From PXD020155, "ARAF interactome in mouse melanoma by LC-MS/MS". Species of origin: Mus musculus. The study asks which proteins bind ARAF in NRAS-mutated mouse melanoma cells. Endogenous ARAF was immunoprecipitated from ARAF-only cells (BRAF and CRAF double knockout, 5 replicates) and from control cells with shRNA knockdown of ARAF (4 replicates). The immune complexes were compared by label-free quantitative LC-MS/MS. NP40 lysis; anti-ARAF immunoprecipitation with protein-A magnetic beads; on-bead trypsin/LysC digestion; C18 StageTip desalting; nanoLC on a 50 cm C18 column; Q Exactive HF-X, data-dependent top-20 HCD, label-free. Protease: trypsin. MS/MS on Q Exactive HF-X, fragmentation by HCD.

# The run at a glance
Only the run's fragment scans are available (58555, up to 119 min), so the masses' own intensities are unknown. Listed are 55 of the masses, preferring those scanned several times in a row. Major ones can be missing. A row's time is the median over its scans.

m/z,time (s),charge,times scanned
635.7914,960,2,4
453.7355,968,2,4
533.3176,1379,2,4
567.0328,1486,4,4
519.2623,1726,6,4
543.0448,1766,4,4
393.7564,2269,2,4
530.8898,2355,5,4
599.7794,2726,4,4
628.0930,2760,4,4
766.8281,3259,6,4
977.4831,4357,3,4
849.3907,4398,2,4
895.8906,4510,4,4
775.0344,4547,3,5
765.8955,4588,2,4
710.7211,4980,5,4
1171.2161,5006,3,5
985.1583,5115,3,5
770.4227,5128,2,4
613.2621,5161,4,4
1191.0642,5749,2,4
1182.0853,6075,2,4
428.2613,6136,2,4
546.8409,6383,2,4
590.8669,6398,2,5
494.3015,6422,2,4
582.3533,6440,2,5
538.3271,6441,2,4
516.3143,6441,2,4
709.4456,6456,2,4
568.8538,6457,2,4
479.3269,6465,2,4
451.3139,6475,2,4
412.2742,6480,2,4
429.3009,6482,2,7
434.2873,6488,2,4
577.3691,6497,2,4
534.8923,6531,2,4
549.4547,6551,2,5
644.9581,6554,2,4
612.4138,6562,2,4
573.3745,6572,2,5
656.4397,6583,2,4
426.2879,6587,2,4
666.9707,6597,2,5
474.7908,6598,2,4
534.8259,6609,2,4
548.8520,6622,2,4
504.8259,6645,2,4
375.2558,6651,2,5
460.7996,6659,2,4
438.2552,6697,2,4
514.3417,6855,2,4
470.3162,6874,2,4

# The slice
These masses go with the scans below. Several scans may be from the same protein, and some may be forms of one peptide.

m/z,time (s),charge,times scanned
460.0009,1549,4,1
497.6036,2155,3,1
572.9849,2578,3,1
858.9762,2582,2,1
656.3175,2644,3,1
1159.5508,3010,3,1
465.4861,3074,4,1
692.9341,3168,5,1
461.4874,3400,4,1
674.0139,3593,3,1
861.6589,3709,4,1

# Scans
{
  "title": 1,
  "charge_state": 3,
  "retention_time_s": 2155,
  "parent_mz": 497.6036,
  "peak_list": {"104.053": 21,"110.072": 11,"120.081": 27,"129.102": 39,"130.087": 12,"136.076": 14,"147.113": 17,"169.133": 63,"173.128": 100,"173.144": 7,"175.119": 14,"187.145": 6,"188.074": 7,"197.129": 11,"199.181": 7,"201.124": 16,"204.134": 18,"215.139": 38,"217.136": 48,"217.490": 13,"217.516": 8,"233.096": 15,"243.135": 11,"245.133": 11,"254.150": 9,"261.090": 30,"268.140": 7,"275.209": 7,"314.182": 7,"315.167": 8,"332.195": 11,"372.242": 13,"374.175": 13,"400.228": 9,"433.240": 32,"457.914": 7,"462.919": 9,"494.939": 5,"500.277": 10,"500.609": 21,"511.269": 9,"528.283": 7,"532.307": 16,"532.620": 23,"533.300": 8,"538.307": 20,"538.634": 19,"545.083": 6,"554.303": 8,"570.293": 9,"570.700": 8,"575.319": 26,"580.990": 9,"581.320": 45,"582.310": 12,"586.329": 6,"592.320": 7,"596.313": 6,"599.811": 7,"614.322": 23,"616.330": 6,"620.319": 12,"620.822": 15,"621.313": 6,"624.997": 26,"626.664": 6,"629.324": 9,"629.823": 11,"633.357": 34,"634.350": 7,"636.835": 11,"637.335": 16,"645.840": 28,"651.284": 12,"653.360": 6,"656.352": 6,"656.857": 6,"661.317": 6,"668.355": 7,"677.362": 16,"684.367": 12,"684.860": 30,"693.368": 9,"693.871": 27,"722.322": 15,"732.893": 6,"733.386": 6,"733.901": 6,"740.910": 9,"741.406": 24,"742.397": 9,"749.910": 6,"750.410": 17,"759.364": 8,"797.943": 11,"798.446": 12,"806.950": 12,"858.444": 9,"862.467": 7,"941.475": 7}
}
Fragment annotation:
- 147.11: y1 +K
- 204.13: y2 +G
- 332.20: y3 +Q
- 433.24: y4 +T
- 532.31: y5 +V
- 633.36: y6 +T
- 645.84: y11^2
- 201.12: b2 +SL
- 614.32: b5 +QRE
- 858.44: b7 +PF
- 129.10: y1-H2O
- 130.09: y1-NH3
- 314.18: y3-H2O
- 315.17: y3-NH3
- 616.33: y6-NH3
- 636.84: y11-H2O^2
- 637.34: y11-NH3^2
- 693.87: y12-NH3^2
- 596.31: b5-H2O
- 693.37: b6-H2O
- 941.48: b8-H2O
- 173.13: a2
- 586.33: a5
- 120.08: imm. F
Assignment: SLQREPFTVTQGK
Probability correct: 0.99
From: Protein DEK (Dek, Q7TNV0)

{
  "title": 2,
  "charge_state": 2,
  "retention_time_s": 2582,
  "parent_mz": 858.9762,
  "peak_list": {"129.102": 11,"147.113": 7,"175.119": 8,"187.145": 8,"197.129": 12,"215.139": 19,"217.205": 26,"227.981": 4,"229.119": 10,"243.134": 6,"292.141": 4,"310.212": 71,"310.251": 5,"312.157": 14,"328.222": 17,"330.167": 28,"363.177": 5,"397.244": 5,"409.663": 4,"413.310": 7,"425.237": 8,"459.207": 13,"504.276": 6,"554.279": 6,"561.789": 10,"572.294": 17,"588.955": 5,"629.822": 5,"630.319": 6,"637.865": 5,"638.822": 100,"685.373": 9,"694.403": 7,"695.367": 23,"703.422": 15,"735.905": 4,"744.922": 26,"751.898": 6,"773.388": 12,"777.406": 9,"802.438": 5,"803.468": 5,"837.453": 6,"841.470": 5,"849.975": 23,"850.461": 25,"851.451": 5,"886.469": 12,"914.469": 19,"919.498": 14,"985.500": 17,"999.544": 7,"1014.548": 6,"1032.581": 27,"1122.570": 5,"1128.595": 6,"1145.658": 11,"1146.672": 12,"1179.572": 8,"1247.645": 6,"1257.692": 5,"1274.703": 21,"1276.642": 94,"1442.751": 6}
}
Fragment annotation:
- 175.12: y1 +R
- 504.28: y4 +LSE
- 777.41: y7 +SSV
- 914.47: y8 +H
- 985.50: y9 +A
- 1122.57: y10 +H
- 561.79: y10^2
- 1179.57: y11 +G
- 1276.64: y12 +P
- 638.82: y12^2
- 695.37: y13^2 +L
- 751.90: y14^2 +L
- 802.44: y15^2 +T
- 215.14: b2 +LT
- 328.22: b3 +L
- 803.47: b8
- 629.82: y12-H2O^2
- 630.32: y12-NH3^2
- 197.13: b2-H2O
- 310.21: b3-H2O
- 187.15: a2
- 849.98: precursor-H2O^2
- 850.46: precursor-NH3^2
- 292.14: internal PGH
- 363.18: internal PGHA
Assignment: LTLLPGHAHSSVLSER
Probability correct: 0.99
From: Uracil phosphoribosyltransferase homolog (Uprt, B1AVZ0)
Probable co-eluting peptide: IDTIEIITDRQSGKK, charge 2, m/z 858.98; its peaks: y1 147.11, b2 229.12, b3 330.17, b5 572.29, b6 685.37, y6 703.42, y8 919.50, y9 1032.58, y10 1145.66, y11 1274.70, b13 1442.75

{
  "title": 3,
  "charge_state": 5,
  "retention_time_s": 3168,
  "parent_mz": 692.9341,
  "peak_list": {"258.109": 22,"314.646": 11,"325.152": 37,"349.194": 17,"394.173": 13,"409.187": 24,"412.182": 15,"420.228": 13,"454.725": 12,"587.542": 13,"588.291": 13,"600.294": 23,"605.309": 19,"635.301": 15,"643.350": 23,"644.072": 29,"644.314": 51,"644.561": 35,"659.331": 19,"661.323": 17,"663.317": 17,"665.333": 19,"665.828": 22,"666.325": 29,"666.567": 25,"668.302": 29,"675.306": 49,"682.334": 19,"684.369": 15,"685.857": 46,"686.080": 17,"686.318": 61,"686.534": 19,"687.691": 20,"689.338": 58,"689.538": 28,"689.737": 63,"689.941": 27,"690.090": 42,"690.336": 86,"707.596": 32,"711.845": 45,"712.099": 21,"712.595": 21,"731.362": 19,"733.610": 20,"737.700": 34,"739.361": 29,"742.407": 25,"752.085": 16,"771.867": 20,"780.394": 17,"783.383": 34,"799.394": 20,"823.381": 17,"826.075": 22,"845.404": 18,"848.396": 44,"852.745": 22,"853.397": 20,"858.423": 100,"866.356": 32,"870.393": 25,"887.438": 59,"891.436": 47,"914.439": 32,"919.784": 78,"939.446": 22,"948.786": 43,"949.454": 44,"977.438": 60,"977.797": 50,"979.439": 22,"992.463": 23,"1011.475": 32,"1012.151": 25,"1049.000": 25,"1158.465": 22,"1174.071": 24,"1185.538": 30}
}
Fragment annotation:
- 349.19: y3 +MAK
- 420.23: y4 +A
- 605.31: y6 +NA
- 848.40: y8 +EN
- 977.44: y9 +E
- 1185.54: y11 +HA
- 992.46: y18^2
- 1049.00: y19^2 +L
- 1174.07: y21^2 +HL
- 826.08: y22^3 +E
- 858.42: y23^3 +P
- 887.44: y24^3 +S
- 919.78: y25^3 +P
- 948.79: y26^3 +S
- 977.80: y27^3 +S
- 1011.48: y28^3 +T
- 739.36: b14^2
- 588.29: y6-NH3
- 325.15: b3-NH3
- 412.18: b4-NH3
- 686.32: b7-H2O
- 870.39: b9-H2O
- 689.34: precursor-H2O^5
- 689.54: precursor-NH3^5
- 689.74: precursor-NH3^5 M+1
- 689.94: precursor-NH3^5 M+2
Assignment: QVNSTSSPSPEHLLAEDRVLDHAEENNAAMAK
Probability correct: 0.99
From: Uracil phosphoribosyltransferase homolog (Uprt, B1AVZ0)

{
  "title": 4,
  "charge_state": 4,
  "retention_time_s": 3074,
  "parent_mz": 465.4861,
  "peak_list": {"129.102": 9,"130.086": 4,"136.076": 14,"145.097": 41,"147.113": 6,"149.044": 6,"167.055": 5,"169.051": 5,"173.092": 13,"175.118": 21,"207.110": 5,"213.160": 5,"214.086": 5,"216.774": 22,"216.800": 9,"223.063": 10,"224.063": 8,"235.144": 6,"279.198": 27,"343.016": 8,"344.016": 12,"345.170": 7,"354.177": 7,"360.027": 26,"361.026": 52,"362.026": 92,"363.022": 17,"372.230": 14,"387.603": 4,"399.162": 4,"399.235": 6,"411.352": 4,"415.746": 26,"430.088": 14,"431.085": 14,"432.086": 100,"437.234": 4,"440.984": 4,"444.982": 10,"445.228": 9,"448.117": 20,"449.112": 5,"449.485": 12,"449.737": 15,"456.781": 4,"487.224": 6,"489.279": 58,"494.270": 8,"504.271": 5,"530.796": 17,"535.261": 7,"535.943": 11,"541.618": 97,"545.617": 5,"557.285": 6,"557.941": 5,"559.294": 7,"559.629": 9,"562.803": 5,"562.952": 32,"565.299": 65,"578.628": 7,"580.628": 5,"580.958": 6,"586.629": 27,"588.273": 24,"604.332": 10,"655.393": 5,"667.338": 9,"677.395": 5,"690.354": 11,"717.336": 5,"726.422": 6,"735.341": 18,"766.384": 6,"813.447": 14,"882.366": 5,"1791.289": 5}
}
Fragment annotation:
- 175.12: y1 +R
- 279.20: y4^2 +RLI
- 372.23: y6^2 +AD
- 415.75: y7^2 +S
- 489.28: y8^2 +F
- 562.95: y14^3
- 586.63: y15^3 +A
- 173.09: b2 +TA
- 588.27: b6
- 735.34: b7 +F
- 655.39: y5-NH3
- 726.42: y6-NH3
- 717.34: b7-H2O
- 145.10: a2
- 449.49: precursor-CH4SO^4
- 449.74: precursor-CH4SO^4 M+1
Assignment: TASRGDFM[Oxidation]FSADRLIR
Probability correct: 0.99
From: Uracil phosphoribosyltransferase homolog (Uprt, B1AVZ0)

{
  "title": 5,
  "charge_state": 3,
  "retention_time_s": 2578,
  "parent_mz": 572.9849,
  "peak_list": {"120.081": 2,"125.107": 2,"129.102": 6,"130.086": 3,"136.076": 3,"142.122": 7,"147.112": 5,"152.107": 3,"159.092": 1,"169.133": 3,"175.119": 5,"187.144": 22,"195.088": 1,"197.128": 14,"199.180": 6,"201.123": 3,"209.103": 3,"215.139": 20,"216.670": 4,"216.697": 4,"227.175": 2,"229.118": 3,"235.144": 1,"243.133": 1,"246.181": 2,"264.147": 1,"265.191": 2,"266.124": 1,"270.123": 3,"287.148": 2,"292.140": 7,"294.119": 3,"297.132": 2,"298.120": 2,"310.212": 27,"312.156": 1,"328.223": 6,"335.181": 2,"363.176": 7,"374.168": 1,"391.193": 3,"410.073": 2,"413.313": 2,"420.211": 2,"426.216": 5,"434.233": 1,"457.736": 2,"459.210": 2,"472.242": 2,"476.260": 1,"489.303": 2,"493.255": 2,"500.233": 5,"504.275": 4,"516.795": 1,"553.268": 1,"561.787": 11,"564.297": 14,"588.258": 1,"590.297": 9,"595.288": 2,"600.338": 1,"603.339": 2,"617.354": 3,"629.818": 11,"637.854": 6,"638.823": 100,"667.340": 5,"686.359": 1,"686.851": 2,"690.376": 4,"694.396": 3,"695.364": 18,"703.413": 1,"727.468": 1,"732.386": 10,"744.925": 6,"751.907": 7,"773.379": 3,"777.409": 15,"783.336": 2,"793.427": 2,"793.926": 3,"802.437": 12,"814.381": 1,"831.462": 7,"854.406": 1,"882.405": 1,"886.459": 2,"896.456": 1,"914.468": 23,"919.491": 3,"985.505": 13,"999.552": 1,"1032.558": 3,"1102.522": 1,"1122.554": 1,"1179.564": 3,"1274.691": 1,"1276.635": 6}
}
The same neutral mass as scan 2, at another charge and at about the same time. Shared peaks include that scan's y9, y10, y10^2, y12, y12^2, y13^2, y14^2 and y15^2.
Fragment annotation:
- 175.12: y1 +R
- 391.19: y3 +SE
- 504.28: y4 +L
- 603.34: y5 +V
- 690.38: y6 +S
- 777.41: y7 +S
- 914.47: y8 +H
- 457.74: y8^2
- 985.51: y9 +A
- 493.26: y9^2
- 1122.55: y10 +H
- 561.79: y10^2
- 590.30: y11^2 +G
- 1276.64: y12 +P
- 638.82: y12^2
- 695.36: y13^2 +L
- 751.91: y14^2 +L
- 802.44: y15^2 +T
- 215.14: b2 +LT
- 328.22: b3 +L
- 374.17: y3-NH3
- 896.46: y8-H2O
- 553.27: y10-NH3^2
- 629.82: y12-H2O^2
- 686.36: y13-H2O^2
- 686.85: y13-NH3^2
- 793.43: y15-H2O^2
- 793.93: y15-NH3^2
- 197.13: b2-H2O
- 310.21: b3-H2O
- 187.14: a2
- 195.09: internal GH
- 199.18: internal LL-CO
- 201.12: internal LS
- 209.10: internal HA
- 227.18: internal LL
- 266.12: internal GHA
- 292.14: internal PGH
- 363.18: internal PGHA
- 500.23: internal PGHAH
Assignment: LTLLPGHAHSSVLSER
Probability correct: 0.99
From: Uracil phosphoribosyltransferase homolog (Uprt, B1AVZ0)

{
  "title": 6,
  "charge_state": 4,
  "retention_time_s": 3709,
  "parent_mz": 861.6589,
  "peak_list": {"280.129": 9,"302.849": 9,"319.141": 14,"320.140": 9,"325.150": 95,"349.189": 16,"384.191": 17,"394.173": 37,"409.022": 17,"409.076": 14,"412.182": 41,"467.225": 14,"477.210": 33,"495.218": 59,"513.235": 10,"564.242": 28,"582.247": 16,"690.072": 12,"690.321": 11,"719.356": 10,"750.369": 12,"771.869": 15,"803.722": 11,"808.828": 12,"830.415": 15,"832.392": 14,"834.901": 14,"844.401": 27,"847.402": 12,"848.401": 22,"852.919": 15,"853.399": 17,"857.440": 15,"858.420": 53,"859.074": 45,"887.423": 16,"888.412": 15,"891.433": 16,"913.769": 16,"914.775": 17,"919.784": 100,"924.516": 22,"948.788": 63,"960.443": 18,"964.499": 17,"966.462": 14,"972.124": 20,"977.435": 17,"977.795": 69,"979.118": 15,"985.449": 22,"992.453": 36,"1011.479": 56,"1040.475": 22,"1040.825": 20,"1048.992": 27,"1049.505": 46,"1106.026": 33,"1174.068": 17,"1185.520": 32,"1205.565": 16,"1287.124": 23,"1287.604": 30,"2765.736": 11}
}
Against scan 3, this peptide measures about 17.03 Da lighter. The peaks in common include that scan's y19^2, y21^2, y23^3, y24^3, y25^3, y26^3, y27^3 and y28^3.
Fragment annotation:
- 349.19: y3 +MAK
- 719.36: y7
- 848.40: y8 +E
- 977.44: y9 +E
- 1185.52: y11 +HA
- 834.90: y15^2
- 992.45: y18^2 +AED
- 1048.99: y19^2 +L
- 1174.07: y21^2 +HL
- 1287.12: y23^2 +PE
- 858.42: y23^3
- 887.42: y24^3 +S
- 919.78: y25^3 +P
- 948.79: y26^3 +S
- 977.80: y27^3 +S
- 1011.48: y28^3 +T
- 1040.48: y29^3 +S
- 325.15: b3 +[Gln->pyro-Glu]-QVN
- 412.18: b4 +S
- 513.24: b5 +T
- 888.41: b17^2
- 966.46: b18^2 +R
- 394.17: b4-H2O
- 495.22: b5-H2O
- 582.25: b6-H2O
Assignment: [Gln->pyro-Glu]-QVNSTSSPSPEHLLAEDRVLDHAEENNAAMAK
Probability correct: 0.99
From: Uracil phosphoribosyltransferase homolog (Uprt, B1AVZ0)

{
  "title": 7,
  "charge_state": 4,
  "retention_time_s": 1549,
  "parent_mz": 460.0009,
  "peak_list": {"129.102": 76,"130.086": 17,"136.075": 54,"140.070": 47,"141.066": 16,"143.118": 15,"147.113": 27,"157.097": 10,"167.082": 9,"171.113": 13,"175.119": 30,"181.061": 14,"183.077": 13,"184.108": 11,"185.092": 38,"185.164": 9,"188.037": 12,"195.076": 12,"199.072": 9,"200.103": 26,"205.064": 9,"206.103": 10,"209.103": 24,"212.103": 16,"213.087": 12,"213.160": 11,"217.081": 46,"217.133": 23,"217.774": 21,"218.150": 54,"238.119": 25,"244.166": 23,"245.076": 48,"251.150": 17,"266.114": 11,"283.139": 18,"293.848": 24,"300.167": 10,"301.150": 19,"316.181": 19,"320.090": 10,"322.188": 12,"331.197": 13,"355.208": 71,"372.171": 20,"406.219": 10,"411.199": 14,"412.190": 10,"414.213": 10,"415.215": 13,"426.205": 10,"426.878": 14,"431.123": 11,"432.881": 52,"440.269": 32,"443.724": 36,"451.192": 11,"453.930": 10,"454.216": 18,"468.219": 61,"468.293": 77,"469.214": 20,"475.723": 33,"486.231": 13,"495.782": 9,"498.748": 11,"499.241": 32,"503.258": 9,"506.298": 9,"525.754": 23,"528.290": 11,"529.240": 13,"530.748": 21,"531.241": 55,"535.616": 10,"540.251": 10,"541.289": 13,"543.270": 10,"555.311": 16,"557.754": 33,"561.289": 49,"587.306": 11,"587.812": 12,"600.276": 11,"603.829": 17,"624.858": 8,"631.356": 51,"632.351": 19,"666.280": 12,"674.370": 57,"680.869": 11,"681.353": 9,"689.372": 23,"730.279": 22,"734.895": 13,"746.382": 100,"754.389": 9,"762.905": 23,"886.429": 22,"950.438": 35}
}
Fragment annotation:
- 175.12: y1 +R
- 440.27: y7^2
- 293.85: y7^3
- 555.31: y9^2 +TE
- 632.35: y11^2 +GP
- 689.37: y12^2 +N
- 762.91: y13^2 +F
- 541.29: y14^3 +P
- 406.22: y14^4
- 157.10: b3^2 +KSP
- 415.22: b8^2
- 495.78: y8-H2O^2
- 754.39: y13-NH3^2
Assignment: KSPFNGPTEPRPPTRR
Probability correct: 0.90
From: Transcription factor p65 (Rela, Q04207)
Probable co-eluting peptide: QTAQGM[Oxidation]DYLHAK, charge 3, m/z 460.22; its peaks: y1 147.11, y2 218.15, b3 301.15, y3 355.21, y4 468.29, b5 486.23, y5 631.36, y6 746.38, y8 950.44

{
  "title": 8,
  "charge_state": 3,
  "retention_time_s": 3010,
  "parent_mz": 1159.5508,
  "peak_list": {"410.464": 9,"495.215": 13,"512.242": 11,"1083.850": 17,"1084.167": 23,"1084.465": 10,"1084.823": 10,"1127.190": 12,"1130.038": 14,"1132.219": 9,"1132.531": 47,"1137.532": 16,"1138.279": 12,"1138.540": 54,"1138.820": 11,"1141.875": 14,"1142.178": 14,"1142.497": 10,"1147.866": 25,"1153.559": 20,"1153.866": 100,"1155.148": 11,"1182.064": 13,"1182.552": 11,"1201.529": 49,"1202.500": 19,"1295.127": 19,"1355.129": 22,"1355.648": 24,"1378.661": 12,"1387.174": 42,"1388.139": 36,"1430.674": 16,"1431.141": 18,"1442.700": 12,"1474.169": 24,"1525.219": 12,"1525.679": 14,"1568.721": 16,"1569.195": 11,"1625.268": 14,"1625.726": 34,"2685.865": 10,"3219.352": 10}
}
Fragment annotation:
- 1201.53: y11
- 1182.06: y21^2
- 1295.13: y23^2 +PE
- 1387.17: y25^2 +PS
- 1430.67: y26^2 +S
- 1474.17: y27^2 +S
- 1625.27: y30^2 +NST
- 1138.54: b21^2
- 1137.53: y11-CH4SO
- 1378.66: y25-NH3^2
- 512.24: b5-H2O
- 1130.04: b21-NH3^2
- 1153.56: precursor-H2O^3
- 1153.87: precursor-NH3^3
Assignment: QVNSTSSPSPEHLLAEDRVLDHAEENNAAM[Oxidation]AK
Probability correct: 0.60
Close rivals: something unlisted [0.40]
From: Uracil phosphoribosyltransferase homolog (Uprt, B1AVZ0), if the peptide is right

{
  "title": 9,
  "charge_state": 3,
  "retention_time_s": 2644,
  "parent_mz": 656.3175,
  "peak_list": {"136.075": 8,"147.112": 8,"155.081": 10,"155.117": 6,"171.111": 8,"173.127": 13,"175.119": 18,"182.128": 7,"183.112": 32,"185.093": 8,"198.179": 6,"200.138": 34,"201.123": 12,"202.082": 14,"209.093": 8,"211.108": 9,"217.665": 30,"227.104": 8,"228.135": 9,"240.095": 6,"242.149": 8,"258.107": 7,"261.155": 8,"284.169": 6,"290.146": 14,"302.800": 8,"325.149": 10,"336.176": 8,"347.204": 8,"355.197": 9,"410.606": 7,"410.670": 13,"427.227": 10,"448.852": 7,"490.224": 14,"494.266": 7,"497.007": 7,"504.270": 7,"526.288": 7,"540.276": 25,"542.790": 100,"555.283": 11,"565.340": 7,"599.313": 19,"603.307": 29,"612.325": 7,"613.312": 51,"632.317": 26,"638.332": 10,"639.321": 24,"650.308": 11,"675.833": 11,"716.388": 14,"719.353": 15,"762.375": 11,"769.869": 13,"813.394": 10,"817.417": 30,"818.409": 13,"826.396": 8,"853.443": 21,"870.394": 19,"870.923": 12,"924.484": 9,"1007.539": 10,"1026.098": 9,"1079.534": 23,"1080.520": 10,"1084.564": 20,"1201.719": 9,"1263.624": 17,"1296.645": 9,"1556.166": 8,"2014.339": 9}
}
Fragment annotation:
- 175.12: y1 +R
- 290.15: y2 +D
- 490.22: y4 +AE
- 603.31: y5 +L
- 716.39: y6 +L
- 853.44: y7 +H
- 427.23: y7^2
- 1079.53: y9 +PE
- 540.28: y9^2
- 1263.62: y11 +PS
- 632.32: y11^2
- 675.83: y12^2 +S
- 719.35: y13^2 +S
- 769.87: y14^2 +T
- 813.39: y15^2 +S
- 228.14: b2 +QV
- 211.11: b2-NH3
- 325.15: b3-NH3
- 870.39: b9-H2O
- 200.14: a2
- 650.31: precursor-H2O^3
Assignment: QVNSTSSPSPEHLLAEDR
Probability correct: 0.99
From: Uracil phosphoribosyltransferase homolog (Uprt, B1AVZ0)

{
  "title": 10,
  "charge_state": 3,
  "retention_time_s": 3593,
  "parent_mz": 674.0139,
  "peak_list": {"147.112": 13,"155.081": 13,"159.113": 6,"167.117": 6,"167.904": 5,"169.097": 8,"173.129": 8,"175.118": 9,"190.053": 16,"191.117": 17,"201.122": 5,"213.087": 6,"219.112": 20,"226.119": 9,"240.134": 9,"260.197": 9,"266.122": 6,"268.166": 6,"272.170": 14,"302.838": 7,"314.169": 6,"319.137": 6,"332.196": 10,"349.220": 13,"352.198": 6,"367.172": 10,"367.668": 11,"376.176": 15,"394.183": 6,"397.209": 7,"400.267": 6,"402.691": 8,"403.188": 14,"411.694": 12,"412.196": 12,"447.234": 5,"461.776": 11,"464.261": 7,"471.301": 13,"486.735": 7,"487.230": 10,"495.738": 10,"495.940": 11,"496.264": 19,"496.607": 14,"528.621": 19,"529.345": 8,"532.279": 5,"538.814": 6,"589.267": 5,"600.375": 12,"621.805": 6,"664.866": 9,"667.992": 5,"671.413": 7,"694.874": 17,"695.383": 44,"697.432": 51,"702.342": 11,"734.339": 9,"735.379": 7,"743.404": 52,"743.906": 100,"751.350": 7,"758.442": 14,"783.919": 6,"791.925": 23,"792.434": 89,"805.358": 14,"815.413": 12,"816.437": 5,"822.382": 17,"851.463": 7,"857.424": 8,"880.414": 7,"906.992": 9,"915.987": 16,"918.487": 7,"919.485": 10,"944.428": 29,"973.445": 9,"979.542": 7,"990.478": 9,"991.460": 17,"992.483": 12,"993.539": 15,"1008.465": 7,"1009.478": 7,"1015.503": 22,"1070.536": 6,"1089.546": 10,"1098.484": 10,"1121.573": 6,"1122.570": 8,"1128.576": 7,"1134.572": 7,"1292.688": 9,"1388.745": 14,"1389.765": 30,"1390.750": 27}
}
Fragment annotation:
- 175.12: y1 +R
- 529.35: y5
- 600.38: y6 +A
- 697.43: y7 +P
- 349.22: y7^2
- 461.78: y10^2 +PGA
- 538.81: y12^2 +PG
- 851.46: y18^2
- 915.99: y19^2 +E
- 190.05: b1 +[Acetyl]-M[Oxidation]
- 1098.48: b10
- 906.99: y19-H2O^2
- 880.41: b8-CH4SO
- 589.27: b11-H2O^2
- 822.38: b17-H2O^2
Assignment: [Acetyl]-M[Oxidation]ESGPRVEPGPGAPAAVLAR
Probability correct: 0.90
From: MAP7 domain-containing protein 1 (Map7d1, A2AJI0)
Probable co-eluting peptide: QQHQTQAVSVPPPGLESFSSLAKPR, charge 4, m/z 673.11; its peaks: y2 272.17, b3 394.18, y3 400.27, y4 471.30, y6 671.41, b6 751.35, y13 1388.75

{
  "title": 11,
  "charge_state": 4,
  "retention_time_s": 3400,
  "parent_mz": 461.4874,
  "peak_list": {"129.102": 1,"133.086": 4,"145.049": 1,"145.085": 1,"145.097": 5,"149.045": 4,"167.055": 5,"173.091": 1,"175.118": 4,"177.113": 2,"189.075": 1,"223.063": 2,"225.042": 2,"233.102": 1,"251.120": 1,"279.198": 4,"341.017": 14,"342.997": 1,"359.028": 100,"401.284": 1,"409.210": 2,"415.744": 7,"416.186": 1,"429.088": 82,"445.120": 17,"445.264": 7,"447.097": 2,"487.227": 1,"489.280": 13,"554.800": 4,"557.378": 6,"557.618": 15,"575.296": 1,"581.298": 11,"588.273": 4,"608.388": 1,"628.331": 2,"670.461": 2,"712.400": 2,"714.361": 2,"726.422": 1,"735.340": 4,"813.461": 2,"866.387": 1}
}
Against scan 4, this peptide measures about 15.99 Da lighter. Shared peaks include that scan's b2, b6, b7, y1, y4^2, y7^2 and y8^2. Moved by the same mass, divided by the ion's charge: that scan's y14^3 to 557.62, y15^3 to 581.30.
Fragment annotation:
- 175.12: y1 +R
- 401.28: y3 +LI
- 279.20: y4^2 +R
- 415.74: y7^2 +SAD
- 489.28: y8^2 +F
- 554.80: y9^2 +M
- 628.33: y10^2 +F
- 714.36: y12^2 +GD
- 557.62: y14^3 +SR
- 581.30: y15^3 +A
- 173.09: b2 +TA
- 588.27: b6
- 735.34: b7 +F
- 866.39: b8 +M
- 726.42: y6-NH3
- 813.46: y7-NH3
- 145.10: a2
- 416.19: internal SRGD
Assignment: TASRGDFMFSADRLIR
Probability correct: 0.99
From: Uracil phosphoribosyltransferase homolog (Uprt, B1AVZ0)

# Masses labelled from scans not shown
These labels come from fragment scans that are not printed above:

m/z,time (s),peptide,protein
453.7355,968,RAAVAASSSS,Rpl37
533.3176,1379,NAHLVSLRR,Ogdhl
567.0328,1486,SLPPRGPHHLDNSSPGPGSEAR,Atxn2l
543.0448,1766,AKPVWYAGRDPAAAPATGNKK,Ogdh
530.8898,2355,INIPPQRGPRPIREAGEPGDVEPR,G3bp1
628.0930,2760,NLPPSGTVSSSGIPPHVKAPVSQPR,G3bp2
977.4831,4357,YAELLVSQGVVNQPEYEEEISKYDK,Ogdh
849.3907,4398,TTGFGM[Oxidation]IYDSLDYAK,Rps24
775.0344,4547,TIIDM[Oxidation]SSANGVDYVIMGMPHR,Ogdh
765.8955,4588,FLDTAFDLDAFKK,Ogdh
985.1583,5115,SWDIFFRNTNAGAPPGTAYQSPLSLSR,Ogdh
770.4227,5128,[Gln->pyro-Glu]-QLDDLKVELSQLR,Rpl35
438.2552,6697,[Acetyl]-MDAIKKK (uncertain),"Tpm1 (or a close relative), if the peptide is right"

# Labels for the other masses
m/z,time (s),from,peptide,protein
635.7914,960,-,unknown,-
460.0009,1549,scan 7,KSPFNGPTEPRPPTRR,Rela
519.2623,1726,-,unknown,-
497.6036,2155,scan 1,SLQREPFTVTQGK,Dek
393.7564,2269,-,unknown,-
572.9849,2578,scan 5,LTLLPGHAHSSVLSER,Uprt
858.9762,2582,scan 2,LTLLPGHAHSSVLSER,Uprt
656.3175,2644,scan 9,QVNSTSSPSPEHLLAEDR,Uprt
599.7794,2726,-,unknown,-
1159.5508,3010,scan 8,QVNSTSSPSPEHLLAEDRVLDHAEENNAAM[Oxidation]AK (uncertain),"Uprt, if the peptide is right"
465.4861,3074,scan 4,TASRGDFM[Oxidation]FSADRLIR,Uprt
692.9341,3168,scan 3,QVNSTSSPSPEHLLAEDRVLDHAEENNAAMAK,Uprt
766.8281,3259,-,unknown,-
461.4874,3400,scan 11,TASRGDFMFSADRLIR,Uprt
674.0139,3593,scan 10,[Acetyl]-M[Oxidation]ESGPRVEPGPGAPAAVLAR,Map7d1
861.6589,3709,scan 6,[Gln->pyro-Glu]-QVNSTSSPSPEHLLAEDRVLDHAEENNAAMAK,Uprt
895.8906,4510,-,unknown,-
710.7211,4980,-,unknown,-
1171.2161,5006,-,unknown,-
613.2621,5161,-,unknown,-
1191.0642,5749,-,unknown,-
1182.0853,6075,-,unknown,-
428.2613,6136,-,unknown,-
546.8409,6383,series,"probably an ethoxylated polymer, in a series 44.026 Da apart in neutral mass",-
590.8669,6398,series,"probably an ethoxylated polymer, in a series 44.026 Da apart in neutral mass",-
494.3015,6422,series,"probably an ethoxylated polymer, in a series 44.026 Da apart in neutral mass",-
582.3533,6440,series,"probably an ethoxylated polymer, in a series 44.026 Da apart in neutral mass",-
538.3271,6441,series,"probably an ethoxylated polymer, in a series 44.026 Da apart in neutral mass",-
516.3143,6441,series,"probably an ethoxylated polymer, in a series 44.026 Da apart in neutral mass",-
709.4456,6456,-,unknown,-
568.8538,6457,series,"probably an ethoxylated polymer, in a series 44.026 Da apart in neutral mass",-
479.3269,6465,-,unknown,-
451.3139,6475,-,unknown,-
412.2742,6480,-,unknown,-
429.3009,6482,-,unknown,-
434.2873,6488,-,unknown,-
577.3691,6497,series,"probably an ethoxylated polymer, in a series 44.026 Da apart in neutral mass",-
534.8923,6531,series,"probably an ethoxylated polymer, in a series 44.026 Da apart in neutral mass",-
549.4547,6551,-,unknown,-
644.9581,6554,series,"probably an ethoxylated polymer, in a series 44.026 Da apart in neutral mass",-
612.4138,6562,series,"probably an ethoxylated polymer, in a series 44.026 Da apart in neutral mass",-
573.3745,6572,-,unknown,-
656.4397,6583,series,"probably an ethoxylated polymer, in a series 44.026 Da apart in neutral mass",-
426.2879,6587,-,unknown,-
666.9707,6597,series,"probably an ethoxylated polymer, in a series 44.026 Da apart in neutral mass",-
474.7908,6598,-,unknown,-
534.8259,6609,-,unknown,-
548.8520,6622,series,"probably an ethoxylated polymer, in a series 44.026 Da apart in neutral mass",-
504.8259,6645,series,"probably an ethoxylated polymer, in a series 44.026 Da apart in neutral mass",-
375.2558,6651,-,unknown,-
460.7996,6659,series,"probably an ethoxylated polymer, in a series 44.026 Da apart in neutral mass",-
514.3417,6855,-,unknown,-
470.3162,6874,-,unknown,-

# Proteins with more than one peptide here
- Scans 2, 3, 4, 5, 6, 9 and 11: 4 peptides of Uracil phosphoribosyltransferase homolog (Uprt, B1AVZ0). These scans cover residues 17-64 and 131-146 of its 310 residues. Scan 8 may belong here too.